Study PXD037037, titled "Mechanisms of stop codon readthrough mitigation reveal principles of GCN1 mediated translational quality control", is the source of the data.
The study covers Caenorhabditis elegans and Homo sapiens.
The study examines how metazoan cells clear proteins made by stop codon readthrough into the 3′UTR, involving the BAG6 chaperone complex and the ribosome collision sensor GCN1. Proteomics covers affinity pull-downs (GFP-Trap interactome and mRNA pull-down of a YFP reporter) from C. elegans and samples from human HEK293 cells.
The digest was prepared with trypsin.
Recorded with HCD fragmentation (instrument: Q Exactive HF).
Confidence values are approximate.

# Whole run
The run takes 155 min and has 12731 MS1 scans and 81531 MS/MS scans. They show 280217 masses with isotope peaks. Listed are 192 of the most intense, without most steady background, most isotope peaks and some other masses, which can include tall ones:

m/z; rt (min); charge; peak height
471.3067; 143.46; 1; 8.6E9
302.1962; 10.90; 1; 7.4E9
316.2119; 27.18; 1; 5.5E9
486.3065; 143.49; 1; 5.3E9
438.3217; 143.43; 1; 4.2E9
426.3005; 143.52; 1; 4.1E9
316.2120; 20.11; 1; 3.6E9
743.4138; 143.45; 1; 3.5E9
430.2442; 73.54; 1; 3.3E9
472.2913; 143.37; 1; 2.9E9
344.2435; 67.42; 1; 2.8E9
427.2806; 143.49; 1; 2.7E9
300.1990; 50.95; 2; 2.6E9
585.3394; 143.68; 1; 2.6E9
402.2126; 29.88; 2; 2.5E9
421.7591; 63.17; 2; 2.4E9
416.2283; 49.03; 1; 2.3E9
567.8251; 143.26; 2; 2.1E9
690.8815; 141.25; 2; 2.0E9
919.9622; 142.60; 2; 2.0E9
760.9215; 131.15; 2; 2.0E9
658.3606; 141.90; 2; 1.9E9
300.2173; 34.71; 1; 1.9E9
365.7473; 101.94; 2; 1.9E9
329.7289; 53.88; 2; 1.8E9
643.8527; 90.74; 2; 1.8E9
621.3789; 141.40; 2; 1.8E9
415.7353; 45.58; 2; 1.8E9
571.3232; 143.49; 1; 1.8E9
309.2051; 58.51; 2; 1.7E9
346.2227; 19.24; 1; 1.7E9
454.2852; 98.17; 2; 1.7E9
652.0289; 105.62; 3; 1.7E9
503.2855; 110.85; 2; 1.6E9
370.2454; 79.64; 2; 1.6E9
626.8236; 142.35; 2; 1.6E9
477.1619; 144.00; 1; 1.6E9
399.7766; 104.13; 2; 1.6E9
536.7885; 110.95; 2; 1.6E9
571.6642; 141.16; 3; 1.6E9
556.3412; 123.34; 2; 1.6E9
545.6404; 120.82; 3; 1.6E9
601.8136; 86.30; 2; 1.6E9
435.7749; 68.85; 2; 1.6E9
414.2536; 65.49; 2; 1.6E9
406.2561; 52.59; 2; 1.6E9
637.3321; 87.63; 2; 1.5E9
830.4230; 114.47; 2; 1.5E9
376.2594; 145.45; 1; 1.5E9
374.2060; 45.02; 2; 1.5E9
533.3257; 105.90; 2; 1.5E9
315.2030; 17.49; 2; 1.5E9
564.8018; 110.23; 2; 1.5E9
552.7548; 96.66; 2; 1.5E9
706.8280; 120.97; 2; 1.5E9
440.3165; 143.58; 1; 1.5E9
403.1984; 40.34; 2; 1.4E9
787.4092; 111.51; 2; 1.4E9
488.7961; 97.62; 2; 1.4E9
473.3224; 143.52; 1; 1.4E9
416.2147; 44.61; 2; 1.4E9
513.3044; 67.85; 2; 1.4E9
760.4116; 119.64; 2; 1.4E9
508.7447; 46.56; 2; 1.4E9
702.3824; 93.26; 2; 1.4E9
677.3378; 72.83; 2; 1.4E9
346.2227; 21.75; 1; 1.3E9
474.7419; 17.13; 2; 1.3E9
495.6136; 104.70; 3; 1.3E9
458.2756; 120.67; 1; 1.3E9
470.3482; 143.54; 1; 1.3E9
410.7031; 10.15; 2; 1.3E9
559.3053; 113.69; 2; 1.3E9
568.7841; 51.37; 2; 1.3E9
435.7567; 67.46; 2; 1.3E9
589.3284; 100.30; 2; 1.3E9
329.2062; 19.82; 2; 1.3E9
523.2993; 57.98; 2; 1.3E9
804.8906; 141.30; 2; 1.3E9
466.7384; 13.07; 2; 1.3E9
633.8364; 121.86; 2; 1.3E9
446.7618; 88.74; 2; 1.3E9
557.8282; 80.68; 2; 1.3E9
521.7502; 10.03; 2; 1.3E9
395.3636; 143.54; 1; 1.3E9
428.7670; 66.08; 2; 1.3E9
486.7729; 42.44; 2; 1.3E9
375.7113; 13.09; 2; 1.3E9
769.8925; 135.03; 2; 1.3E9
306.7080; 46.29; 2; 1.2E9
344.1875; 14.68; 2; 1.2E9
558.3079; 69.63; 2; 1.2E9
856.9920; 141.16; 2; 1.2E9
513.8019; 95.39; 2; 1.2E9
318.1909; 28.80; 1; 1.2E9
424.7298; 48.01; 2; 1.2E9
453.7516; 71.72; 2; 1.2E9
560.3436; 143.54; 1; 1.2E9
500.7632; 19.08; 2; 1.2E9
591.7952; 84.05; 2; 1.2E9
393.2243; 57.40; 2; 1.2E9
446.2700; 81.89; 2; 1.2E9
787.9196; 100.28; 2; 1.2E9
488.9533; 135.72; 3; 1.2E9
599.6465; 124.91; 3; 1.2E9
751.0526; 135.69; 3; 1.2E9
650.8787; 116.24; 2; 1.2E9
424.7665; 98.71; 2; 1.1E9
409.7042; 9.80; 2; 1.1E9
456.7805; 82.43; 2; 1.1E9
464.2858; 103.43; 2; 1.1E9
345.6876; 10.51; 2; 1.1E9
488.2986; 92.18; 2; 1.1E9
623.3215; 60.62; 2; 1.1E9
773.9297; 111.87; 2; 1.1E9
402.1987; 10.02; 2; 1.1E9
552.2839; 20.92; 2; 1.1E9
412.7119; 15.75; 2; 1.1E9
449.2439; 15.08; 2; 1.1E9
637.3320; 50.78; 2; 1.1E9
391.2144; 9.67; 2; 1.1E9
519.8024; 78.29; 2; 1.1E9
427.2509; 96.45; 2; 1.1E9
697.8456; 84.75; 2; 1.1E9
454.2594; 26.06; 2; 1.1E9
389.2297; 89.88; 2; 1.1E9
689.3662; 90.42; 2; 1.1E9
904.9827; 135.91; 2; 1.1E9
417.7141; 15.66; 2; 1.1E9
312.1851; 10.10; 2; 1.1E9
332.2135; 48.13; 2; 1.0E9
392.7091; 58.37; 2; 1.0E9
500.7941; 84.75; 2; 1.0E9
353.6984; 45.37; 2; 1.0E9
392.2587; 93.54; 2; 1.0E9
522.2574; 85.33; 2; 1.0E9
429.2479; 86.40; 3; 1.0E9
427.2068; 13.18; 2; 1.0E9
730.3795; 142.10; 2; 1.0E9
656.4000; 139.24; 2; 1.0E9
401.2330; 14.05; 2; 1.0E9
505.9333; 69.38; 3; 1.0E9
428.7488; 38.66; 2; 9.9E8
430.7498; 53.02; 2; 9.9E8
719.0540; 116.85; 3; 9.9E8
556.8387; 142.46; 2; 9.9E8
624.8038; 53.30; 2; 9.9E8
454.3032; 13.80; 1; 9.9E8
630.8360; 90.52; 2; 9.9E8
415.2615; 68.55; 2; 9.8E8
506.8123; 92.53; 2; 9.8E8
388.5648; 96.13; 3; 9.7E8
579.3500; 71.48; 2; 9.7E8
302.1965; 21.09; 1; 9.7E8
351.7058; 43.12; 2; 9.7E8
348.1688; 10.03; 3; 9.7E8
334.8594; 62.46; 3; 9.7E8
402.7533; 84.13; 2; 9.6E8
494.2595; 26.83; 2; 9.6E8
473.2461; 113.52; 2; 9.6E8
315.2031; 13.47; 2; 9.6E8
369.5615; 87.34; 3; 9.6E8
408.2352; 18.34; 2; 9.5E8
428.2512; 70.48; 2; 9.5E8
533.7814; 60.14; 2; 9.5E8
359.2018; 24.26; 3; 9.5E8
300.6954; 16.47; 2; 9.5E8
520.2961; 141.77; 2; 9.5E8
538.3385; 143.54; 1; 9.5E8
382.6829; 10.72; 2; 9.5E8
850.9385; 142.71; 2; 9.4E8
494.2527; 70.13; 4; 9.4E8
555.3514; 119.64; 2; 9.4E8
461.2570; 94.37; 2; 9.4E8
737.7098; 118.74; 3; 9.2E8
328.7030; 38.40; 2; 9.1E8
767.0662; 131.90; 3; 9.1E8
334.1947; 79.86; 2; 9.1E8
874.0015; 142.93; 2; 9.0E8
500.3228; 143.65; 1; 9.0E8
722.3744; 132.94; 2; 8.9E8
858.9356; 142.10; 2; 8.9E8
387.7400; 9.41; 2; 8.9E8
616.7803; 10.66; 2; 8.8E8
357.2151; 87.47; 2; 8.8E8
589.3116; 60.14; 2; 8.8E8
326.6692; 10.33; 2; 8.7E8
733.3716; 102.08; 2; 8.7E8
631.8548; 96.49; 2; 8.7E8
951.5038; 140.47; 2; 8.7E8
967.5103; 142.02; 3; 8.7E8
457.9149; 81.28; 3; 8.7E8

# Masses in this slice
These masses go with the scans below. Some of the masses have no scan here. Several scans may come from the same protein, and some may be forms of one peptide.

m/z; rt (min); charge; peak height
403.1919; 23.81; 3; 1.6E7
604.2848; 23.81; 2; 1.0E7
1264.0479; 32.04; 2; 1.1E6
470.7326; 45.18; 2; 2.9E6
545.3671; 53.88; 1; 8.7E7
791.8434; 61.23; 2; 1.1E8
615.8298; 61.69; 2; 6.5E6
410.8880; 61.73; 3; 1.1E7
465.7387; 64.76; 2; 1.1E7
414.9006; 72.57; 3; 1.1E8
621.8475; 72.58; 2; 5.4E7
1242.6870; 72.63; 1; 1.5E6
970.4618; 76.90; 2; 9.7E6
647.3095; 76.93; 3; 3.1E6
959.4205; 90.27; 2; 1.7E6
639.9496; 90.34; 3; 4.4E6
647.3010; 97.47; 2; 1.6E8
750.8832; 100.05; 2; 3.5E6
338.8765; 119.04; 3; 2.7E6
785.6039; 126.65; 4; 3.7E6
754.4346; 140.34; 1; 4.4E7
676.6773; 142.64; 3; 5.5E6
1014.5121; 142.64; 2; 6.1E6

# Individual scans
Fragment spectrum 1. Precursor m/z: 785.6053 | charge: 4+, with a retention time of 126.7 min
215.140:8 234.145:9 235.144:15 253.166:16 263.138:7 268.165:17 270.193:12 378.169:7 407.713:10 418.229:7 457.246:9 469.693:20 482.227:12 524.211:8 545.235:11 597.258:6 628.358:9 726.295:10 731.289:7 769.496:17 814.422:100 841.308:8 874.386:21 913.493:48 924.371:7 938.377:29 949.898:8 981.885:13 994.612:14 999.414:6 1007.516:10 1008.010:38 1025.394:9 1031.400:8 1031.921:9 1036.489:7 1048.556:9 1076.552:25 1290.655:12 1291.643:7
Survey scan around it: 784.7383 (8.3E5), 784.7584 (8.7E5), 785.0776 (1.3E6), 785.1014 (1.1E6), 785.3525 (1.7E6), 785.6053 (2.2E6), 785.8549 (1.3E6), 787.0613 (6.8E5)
Top candidate: IRPFNADVYVDWAEHQEEPDEDTM[Oxidation]SK isolated at M+2 [99%]
From: RRM domain-containing protein (hrpr-1, Q9NLD1)
Assignments:
mz,ion
234.15,y2+
235.14,internal-VY-CO
253.17,b2-NH3+
263.14,internal-VY
270.19,b2+
378.17,internal-DVY
407.71,b7++
418.23,y4-CH4SO+
457.25,b8++
469.69,y8++
482.23,y4+
524.21,internal-EHQE
545.24,internal-PFNAD
597.26,y5+
628.36,b5+
726.30,y6+
731.29,y12++
814.42,b7+
913.49,b8+
924.37,y15++
938.38,y8+
981.89,y16++
1048.56,a9+
1076.55,b9+
1290.66,b11+

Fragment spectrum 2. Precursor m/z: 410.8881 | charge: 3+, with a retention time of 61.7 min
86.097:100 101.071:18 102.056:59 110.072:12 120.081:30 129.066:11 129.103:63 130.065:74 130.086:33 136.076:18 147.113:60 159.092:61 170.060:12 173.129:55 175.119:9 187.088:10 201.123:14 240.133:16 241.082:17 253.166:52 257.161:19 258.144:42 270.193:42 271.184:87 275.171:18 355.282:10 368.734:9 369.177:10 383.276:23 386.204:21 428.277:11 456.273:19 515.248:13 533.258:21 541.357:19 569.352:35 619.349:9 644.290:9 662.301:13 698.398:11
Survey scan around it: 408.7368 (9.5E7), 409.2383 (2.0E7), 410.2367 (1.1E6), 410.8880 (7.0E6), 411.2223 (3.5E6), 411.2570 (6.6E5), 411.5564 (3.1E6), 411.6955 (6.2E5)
Top candidate: IRLWEEEQK [50%]; alternatively IRIWEEEQK [50%]
I/L variants: identical fragment masses.
From: CSD domain-containing protein (cey-2, P91306)
Assignments (first sequence):
mz,ion
86.10,imm L/I
101.07,imm Q
102.06,imm E
129.10,y1-H2O+
130.09,y1-NH3+
147.11,y1+
159.09,imm W
253.17,b2-NH3+
257.16,y2-H2O+
258.14,y2-NH3+
270.19,b2+
275.17,y2+
355.28,a3+
383.28,b3+
386.20,y3-H2O+
456.27,internal-RLW
515.25,y4-H2O+
533.26,y4+
569.35,b4+
644.29,y5-H2O+
662.30,y5+
698.40,b5+

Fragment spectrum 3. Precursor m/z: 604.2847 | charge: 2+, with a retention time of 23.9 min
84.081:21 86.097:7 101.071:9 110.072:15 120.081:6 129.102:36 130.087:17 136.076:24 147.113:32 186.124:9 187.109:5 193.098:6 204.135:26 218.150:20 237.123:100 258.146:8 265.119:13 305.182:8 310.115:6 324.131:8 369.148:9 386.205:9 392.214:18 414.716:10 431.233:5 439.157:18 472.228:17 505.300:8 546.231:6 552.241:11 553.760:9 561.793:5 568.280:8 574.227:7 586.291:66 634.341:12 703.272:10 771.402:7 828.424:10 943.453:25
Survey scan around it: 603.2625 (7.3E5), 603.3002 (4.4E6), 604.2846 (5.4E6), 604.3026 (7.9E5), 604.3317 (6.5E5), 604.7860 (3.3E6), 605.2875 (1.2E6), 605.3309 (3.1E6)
Top candidate: TYDGHEISTGK [99%]
From: RRM domain-containing protein (hrpr-1, Q9NLD1)
Assignments:
mz,ion
84.08,imm K-NH3
86.10,imm L/I
110.07,imm H
129.10,y1-H2O+
130.09,y1-NH3+
136.08,imm Y
147.11,y1+
186.12,y2-H2O+
187.11,y2-NH3+
204.14,y2+
237.12,a2+
265.12,b2+
305.18,y3+
310.12,internal-DGH
324.13,internal-GHE
386.21,y7++
392.21,y4+
414.72,y8++
439.16,internal-DGHE
472.23,y9++
505.30,y5+
546.23,a5+
553.76,y10++
574.23,b5+
634.34,y6+
703.27,b6+
771.40,y7+
828.42,y8+
943.45,y9+

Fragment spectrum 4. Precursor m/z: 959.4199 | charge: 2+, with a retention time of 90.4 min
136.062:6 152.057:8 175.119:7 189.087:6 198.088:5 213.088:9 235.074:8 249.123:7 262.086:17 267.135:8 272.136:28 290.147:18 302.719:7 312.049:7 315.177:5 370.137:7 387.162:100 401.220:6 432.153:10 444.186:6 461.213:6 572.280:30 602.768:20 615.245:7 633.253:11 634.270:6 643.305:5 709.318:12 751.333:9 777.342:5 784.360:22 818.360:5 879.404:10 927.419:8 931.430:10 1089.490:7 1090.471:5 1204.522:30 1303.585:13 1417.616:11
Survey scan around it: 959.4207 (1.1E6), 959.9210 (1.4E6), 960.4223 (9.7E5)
Top candidate: RDN[Deamidated]GKPDFSADVNM[Oxidation]STF [99%]
From: RRM domain-containing protein (hrpr-1, Q9NLD1)
Assignments:
mz,ion
189.09,internal-ST
213.09,internal-PD
235.07,internal-M[Oxidation]S
249.12,y2-H2O+
262.09,internal-NM[Oxidation]
267.14,y2+
272.14,b2+
370.14,b3-NH3+
387.16,b3+
444.19,b4+
572.28,b5+
602.77,b11++
615.25,y5+
633.25,internal-PDFSAD
709.32,b13++
784.36,b7+
927.42,precursor-CH4SO++
931.43,b8+
1089.49,b10+
1204.52,b11+
1303.59,b12+
1417.62,b13+

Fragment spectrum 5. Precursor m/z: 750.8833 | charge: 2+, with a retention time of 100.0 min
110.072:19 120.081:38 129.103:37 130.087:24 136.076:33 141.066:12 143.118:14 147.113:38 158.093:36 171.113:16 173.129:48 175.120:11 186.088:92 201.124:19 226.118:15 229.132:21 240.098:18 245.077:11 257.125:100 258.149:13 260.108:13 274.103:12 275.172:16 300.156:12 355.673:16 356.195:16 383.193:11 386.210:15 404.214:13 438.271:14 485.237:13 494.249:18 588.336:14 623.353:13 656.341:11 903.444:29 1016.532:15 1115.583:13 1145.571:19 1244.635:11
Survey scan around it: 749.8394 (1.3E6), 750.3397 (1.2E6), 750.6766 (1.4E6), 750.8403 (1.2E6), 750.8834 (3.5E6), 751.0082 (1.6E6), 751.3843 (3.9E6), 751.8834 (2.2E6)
Top candidate: NAAVEIGEEALEQK [99%]
From: CSD domain-containing protein (cey-2, P91306)
Assignments:
mz,ion
129.10,y1-H2O+
130.09,y1-NH3+
143.12,internal-AV-CO
147.11,y1+
158.09,a2+
171.11,internal-AV
186.09,b2+
229.13,a3+
240.10,b3-NH3+
257.13,b3+
275.17,y2+
300.16,internal-AVE
356.20,b4+
404.21,y3+
485.24,b5+
588.34,y5+
903.44,y8+
1016.53,y9+
1145.57,y10+
1244.64,y11+

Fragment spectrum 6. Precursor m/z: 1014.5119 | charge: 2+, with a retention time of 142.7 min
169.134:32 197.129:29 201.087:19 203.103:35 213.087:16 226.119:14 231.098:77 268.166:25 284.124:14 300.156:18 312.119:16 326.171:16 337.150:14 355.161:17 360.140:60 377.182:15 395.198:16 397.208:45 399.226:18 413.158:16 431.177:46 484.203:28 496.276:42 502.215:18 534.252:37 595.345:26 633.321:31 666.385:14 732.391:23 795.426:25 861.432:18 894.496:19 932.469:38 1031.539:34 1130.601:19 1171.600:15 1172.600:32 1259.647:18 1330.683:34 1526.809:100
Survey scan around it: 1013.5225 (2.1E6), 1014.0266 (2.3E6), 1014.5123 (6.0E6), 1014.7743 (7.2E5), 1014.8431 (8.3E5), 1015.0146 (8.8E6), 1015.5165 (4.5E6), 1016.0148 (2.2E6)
Top candidate: TEEAAPVAEVVAEVVTNGDK [99%]
From: RRM domain-containing protein (hrpr-1, Q9NLD1)
Assignments:
mz,ion
169.13,internal-PV-CO
197.13,internal-PV
201.09,internal-EA
203.10,a2+
213.09,b2-H2O+
231.10,b2+
268.17,internal-APV
300.16,internal-VAE
360.14,b3+
397.21,internal-PVAE
399.23,internal-VAEV
431.18,b4+
484.20,b5-H2O+
496.28,internal-PVAEV
502.22,b5+
534.25,y5+
595.35,internal-PVAEVV
633.32,y6+
732.39,y7+
861.43,y8+
932.47,y9+
1031.54,y10+
1130.60,y11+
1259.65,y12+
1330.68,y13+
1526.81,y15+

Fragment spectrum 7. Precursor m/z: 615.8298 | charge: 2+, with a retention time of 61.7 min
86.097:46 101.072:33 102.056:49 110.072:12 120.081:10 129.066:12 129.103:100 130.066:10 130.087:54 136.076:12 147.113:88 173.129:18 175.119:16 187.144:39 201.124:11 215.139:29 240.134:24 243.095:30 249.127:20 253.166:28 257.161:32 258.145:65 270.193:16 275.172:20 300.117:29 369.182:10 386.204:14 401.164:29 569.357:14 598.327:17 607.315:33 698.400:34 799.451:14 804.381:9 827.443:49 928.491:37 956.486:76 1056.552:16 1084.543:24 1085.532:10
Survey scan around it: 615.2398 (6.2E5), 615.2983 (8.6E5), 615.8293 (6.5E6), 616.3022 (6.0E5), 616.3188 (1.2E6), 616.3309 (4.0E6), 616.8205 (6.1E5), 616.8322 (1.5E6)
Top candidate: IRLWEEEQK [50%]; alternatively IRIWEEEQK [50%]
I/L variants: identical fragment masses.
From: CSD domain-containing protein (cey-2, P91306)
Assignments (first sequence):
mz,ion
86.10,imm L/I
101.07,imm Q
102.06,imm E
129.10,y1-H2O+
130.09,y1-NH3+
147.11,y1+
253.17,b2-NH3+
257.16,y2-H2O+
258.15,y2-NH3+
270.19,b2+
275.17,y2+
386.20,y3-H2O+
569.36,b4+
607.32,precursor-NH3++
698.40,b5+
799.45,a6+
827.44,b6+
928.49,a7+
956.49,b7+
1056.55,a8+
1084.54,b8+

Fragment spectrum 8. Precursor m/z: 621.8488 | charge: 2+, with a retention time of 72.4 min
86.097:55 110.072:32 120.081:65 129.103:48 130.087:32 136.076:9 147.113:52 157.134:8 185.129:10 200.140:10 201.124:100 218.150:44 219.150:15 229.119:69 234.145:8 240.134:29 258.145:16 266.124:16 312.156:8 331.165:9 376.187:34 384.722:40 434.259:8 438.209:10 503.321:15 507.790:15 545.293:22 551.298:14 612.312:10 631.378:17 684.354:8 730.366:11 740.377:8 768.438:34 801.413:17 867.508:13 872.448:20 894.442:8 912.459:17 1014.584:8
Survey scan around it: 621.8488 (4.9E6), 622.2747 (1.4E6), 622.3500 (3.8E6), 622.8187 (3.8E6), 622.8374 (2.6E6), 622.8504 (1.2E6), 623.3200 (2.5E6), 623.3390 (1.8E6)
Top candidate: DIFVHQTAIAK [99%]
From: CSD domain-containing protein (cey-2, P91306)
Assignments:
mz,ion
86.10,imm L/I
110.07,imm H
120.08,imm F
129.10,y1-H2O+
130.09,y1-NH3+
147.11,y1+
157.13,internal-AI-CO
185.13,internal-AI
200.14,y2-H2O+
201.12,a2+
218.15,y2+
229.12,b2+
266.12,internal-HQ
376.19,b3+
384.72,y7++
434.26,y8++
438.21,internal-HQTA
503.32,y5+
507.79,y9++
612.31,b5+
631.38,y6+
740.38,b6+
768.44,y7+
867.51,y8+
894.44,b8-H2O+
912.46,b8+
1014.58,y9+

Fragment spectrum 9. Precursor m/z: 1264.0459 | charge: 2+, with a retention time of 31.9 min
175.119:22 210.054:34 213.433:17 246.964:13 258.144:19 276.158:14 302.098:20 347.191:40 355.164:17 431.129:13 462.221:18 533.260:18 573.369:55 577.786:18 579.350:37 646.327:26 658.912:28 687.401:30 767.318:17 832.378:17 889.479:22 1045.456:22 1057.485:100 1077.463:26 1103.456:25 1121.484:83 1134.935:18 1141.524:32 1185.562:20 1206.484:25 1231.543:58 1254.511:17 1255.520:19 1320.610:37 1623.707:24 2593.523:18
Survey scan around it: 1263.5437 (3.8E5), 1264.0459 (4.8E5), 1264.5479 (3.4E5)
Top candidate: ASVDGEESQSTDAKPQEM[Oxidation]SADAEK isolated at M+1 [90%]
From: CSD domain-containing protein (cey-2, P91306)
Assignments:
mz,ion
258.14,b3+
276.16,y2+
302.10,internal-DGE
347.19,y3+
355.16,b4-H2O+
462.22,y4+
533.26,y5+
767.32,y7+
1045.46,y20-CH4SO++
1057.49,y10-CH4SO+
1077.46,y20++
1103.46,y10-H2O+
1121.48,y10+
1206.48,b12+
1231.54,y11-H2O+
1320.61,y12+
1623.71,y15+

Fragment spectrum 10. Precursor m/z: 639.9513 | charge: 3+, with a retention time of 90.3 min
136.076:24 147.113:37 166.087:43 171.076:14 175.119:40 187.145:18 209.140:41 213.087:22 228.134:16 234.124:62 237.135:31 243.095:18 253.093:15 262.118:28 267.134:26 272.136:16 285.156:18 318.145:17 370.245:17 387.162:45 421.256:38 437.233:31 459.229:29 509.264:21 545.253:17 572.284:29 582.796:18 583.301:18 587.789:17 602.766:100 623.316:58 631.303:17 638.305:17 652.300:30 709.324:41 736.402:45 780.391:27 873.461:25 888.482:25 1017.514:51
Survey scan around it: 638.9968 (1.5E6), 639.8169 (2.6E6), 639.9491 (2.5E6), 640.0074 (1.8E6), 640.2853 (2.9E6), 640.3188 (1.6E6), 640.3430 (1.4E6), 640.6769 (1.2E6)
The same neutral mass as scan 4, at another charge and at about the same time. The peaks in common include scan 4's b2+, b3+, b5+, b11++, b13++ and y2+.
Top candidate: RDN[Deamidated]GKPDFSADVNM[Oxidation]STF [98%]
From: RRM domain-containing protein (hrpr-1, Q9NLD1)
Assignments:
mz,ion
166.09,y1+
267.13,y2+
272.14,b2+
387.16,b3+
545.25,b10++
572.28,b5+
602.77,b11++
652.30,b12++
709.32,b13++

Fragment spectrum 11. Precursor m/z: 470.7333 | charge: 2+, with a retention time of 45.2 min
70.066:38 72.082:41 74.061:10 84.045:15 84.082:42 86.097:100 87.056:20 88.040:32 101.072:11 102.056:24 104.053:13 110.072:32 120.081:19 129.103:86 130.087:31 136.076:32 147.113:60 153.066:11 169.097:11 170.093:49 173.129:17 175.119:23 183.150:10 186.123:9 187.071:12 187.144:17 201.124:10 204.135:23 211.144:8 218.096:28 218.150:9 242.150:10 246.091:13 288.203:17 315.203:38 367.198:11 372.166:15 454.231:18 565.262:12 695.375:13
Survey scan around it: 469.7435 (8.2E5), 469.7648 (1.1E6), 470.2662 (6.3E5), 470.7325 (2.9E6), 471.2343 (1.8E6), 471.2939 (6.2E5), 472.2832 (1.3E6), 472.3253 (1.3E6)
Top candidate: NMLQSYGK [99%]
From: Mitochondrial cytochrome c oxidase subunit VIc/VIIs domain-containing protein (CELE_Y111B2A.2, Q9BHL9)
Assignments:
mz,ion
84.05,imm Q-NH3
84.08,imm K-NH3
86.10,imm L/I
87.06,a1+
101.07,imm Q
104.05,imm M
129.10,y1-H2O+
130.09,y1-NH3+
136.08,imm Y
147.11,y1+
186.12,y2-H2O+
204.14,y2+
218.10,a2+
246.09,b2+
367.20,y3+
454.23,y4+
565.26,y5-NH3+
695.38,y6+

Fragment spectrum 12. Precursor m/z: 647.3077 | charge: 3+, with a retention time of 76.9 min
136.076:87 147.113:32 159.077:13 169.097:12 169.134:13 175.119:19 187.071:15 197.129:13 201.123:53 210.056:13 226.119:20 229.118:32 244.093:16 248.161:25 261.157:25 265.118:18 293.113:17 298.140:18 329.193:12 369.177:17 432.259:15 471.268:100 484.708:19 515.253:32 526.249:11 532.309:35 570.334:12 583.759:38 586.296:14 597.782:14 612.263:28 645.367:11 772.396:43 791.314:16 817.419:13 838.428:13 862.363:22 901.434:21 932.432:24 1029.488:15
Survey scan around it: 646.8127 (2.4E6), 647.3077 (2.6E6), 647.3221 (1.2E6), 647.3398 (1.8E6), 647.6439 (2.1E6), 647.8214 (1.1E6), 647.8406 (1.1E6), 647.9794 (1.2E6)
Top candidate: NGPEAANVTGPN[Deamidated]GDNVIGSR [85%]
From: CSD domain-containing protein (cey-2, P91306)
Assignments:
mz,ion
175.12,y1+
432.26,y4+
515.25,y10++
645.37,y6+
817.42,y8+
932.43,y9+
1029.49,y10+

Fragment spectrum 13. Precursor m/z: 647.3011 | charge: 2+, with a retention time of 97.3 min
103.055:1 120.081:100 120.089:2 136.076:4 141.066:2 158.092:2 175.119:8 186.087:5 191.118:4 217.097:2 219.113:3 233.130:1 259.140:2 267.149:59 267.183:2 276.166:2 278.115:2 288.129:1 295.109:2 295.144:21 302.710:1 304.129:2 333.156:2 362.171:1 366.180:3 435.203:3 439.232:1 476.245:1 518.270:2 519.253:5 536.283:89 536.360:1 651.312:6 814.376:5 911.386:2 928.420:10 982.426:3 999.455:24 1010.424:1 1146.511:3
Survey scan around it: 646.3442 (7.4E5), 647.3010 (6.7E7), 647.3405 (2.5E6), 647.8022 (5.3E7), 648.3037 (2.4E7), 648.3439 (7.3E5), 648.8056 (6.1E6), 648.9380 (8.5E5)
Top candidate: FFANYDPYTR [99%]
From: Mitochondrial cytochrome c oxidase subunit VIc/VIIs domain-containing protein (CELE_Y111B2A.2, Q9BHL9)
Assignments:
mz,ion
120.08,imm F
136.08,imm Y
158.09,y1-NH3+
175.12,y1+
186.09,internal-AN
191.12,internal-FA-CO
219.11,internal-FA
259.14,y2-NH3+
267.15,a2+
276.17,y2+
278.12,internal-NY
295.14,b2+
333.16,internal-FAN
362.17,internal-PYT
366.18,b3+
439.23,y3+
518.27,y4-H2O+
519.25,y4-NH3+
536.28,y4+
651.31,y5+
814.38,y6+
911.39,y7-NH3+
928.42,y7+
982.43,y8-NH3+
999.46,y8+
1146.51,y9+

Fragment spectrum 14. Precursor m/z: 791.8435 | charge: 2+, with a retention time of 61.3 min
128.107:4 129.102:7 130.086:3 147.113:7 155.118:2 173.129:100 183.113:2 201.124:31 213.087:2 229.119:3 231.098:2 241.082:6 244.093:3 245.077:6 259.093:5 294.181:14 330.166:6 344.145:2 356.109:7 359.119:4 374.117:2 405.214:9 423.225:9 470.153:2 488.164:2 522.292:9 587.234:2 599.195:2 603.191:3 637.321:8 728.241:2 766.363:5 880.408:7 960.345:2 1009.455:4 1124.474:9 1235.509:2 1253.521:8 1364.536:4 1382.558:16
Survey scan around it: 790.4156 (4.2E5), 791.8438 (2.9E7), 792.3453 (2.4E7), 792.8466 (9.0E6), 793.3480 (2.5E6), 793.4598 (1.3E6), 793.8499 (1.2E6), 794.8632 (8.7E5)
Top candidate: no peptide assigned

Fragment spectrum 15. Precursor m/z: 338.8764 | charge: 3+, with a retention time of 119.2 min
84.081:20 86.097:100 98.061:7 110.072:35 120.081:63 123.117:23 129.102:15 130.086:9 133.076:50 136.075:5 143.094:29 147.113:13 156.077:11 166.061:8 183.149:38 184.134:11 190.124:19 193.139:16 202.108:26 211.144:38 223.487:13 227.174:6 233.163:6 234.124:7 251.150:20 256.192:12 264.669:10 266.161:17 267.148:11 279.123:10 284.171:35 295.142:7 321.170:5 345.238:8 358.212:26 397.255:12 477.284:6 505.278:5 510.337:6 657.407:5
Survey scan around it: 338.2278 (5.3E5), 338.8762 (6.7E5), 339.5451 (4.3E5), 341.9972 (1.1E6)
Top candidate: PIFFLIHK [99%]
From: Thioredoxin domain-containing protein (txdc-12.2, Q9N5S7)
Assignments:
mz,ion
84.08,imm K-NH3
86.10,imm L/I
110.07,imm H
120.08,imm F
129.10,y1-H2O+
130.09,y1-NH3+
147.11,y1+
183.15,a2+
211.14,b2+
227.17,internal-LI
251.15,internal-IH
266.16,y2-H2O+
267.15,y2-NH3+
284.17,y2+
295.14,internal-FF
358.21,b3+
397.26,y3+
477.28,a4+
505.28,b4+
510.34,y4+
657.41,y5+

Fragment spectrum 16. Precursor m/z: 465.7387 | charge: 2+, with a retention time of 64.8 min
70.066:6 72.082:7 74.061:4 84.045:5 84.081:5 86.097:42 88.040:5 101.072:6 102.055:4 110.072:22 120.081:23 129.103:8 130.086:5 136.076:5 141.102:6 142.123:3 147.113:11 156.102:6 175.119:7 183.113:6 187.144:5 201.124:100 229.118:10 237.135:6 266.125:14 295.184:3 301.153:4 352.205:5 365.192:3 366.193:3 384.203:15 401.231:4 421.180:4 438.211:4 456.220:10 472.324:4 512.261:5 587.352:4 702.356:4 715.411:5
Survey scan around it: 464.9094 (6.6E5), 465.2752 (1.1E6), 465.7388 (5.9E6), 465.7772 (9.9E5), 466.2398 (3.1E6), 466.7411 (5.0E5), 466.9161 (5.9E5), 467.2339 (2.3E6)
Top candidate: no peptide assigned

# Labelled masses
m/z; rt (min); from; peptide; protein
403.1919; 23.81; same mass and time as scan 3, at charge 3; TYDGHEISTGK; hrpr-1
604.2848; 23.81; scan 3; TYDGHEISTGK; hrpr-1
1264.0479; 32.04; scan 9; ASVDGEESQSTDAKPQEM[Oxidation]SADAEK isolated at M+1; cey-2
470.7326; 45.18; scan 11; NMLQSYGK; Mitochondrial cytochrome c oxidase subunit VIc/VIIs domain-containing protein (Q9BHL9)
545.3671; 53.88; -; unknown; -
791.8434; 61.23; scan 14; unknown; -
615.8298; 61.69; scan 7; IRLWEEEQK (I or L uncertain); cey-2
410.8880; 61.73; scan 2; IRLWEEEQK (I or L uncertain); cey-2
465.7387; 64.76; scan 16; unknown; -
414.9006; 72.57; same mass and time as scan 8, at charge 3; DIFVHQTAIAK; cey-2
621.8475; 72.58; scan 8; DIFVHQTAIAK; cey-2
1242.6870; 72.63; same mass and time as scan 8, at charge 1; DIFVHQTAIAK; cey-2
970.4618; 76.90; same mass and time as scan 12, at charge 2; NGPEAANVTGPN[Deamidated]GDNVIGSR; cey-2
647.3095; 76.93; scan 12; NGPEAANVTGPN[Deamidated]GDNVIGSR; cey-2
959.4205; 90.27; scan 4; RDN[Deamidated]GKPDFSADVNM[Oxidation]STF; hrpr-1
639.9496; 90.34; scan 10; RDN[Deamidated]GKPDFSADVNM[Oxidation]STF; hrpr-1
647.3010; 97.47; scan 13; FFANYDPYTR; Mitochondrial cytochrome c oxidase subunit VIc/VIIs domain-containing protein (Q9BHL9)
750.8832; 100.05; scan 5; NAAVEIGEEALEQK; cey-2
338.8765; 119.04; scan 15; PIFFLIHK; txdc-12.2
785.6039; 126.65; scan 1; IRPFNADVYVDWAEHQEEPDEDTM[Oxidation]SK isolated at M+2; hrpr-1
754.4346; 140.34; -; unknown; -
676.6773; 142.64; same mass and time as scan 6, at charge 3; TEEAAPVAEVVAEVVTNGDK; hrpr-1
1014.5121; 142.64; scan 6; TEEAAPVAEVVAEVVTNGDK; hrpr-1

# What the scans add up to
- Scans 1, 3, 4, 6 and 10: 4 peptides of RRM domain-containing protein (hrpr-1, Q9NLD1). These scans cover residues 22-41, 260-270, 350-375 and 595-611 of its 611 residues.
- Scans 2, 5, 7, 8, 9 and 12: 5 peptides of CSD domain-containing protein (cey-2, P91306). These scans cover residues 6-19, 49-57, 90-100, 126-145 and 162-185 of its 267 residues.
- Scans 11 and 13: 2 peptides of Mitochondrial cytochrome c oxidase subunit VIc/VIIs domain-containing protein (CELE_Y111B2A.2, Q9BHL9). These scans cover residues 5-12 and 44-53 of its 86 residues.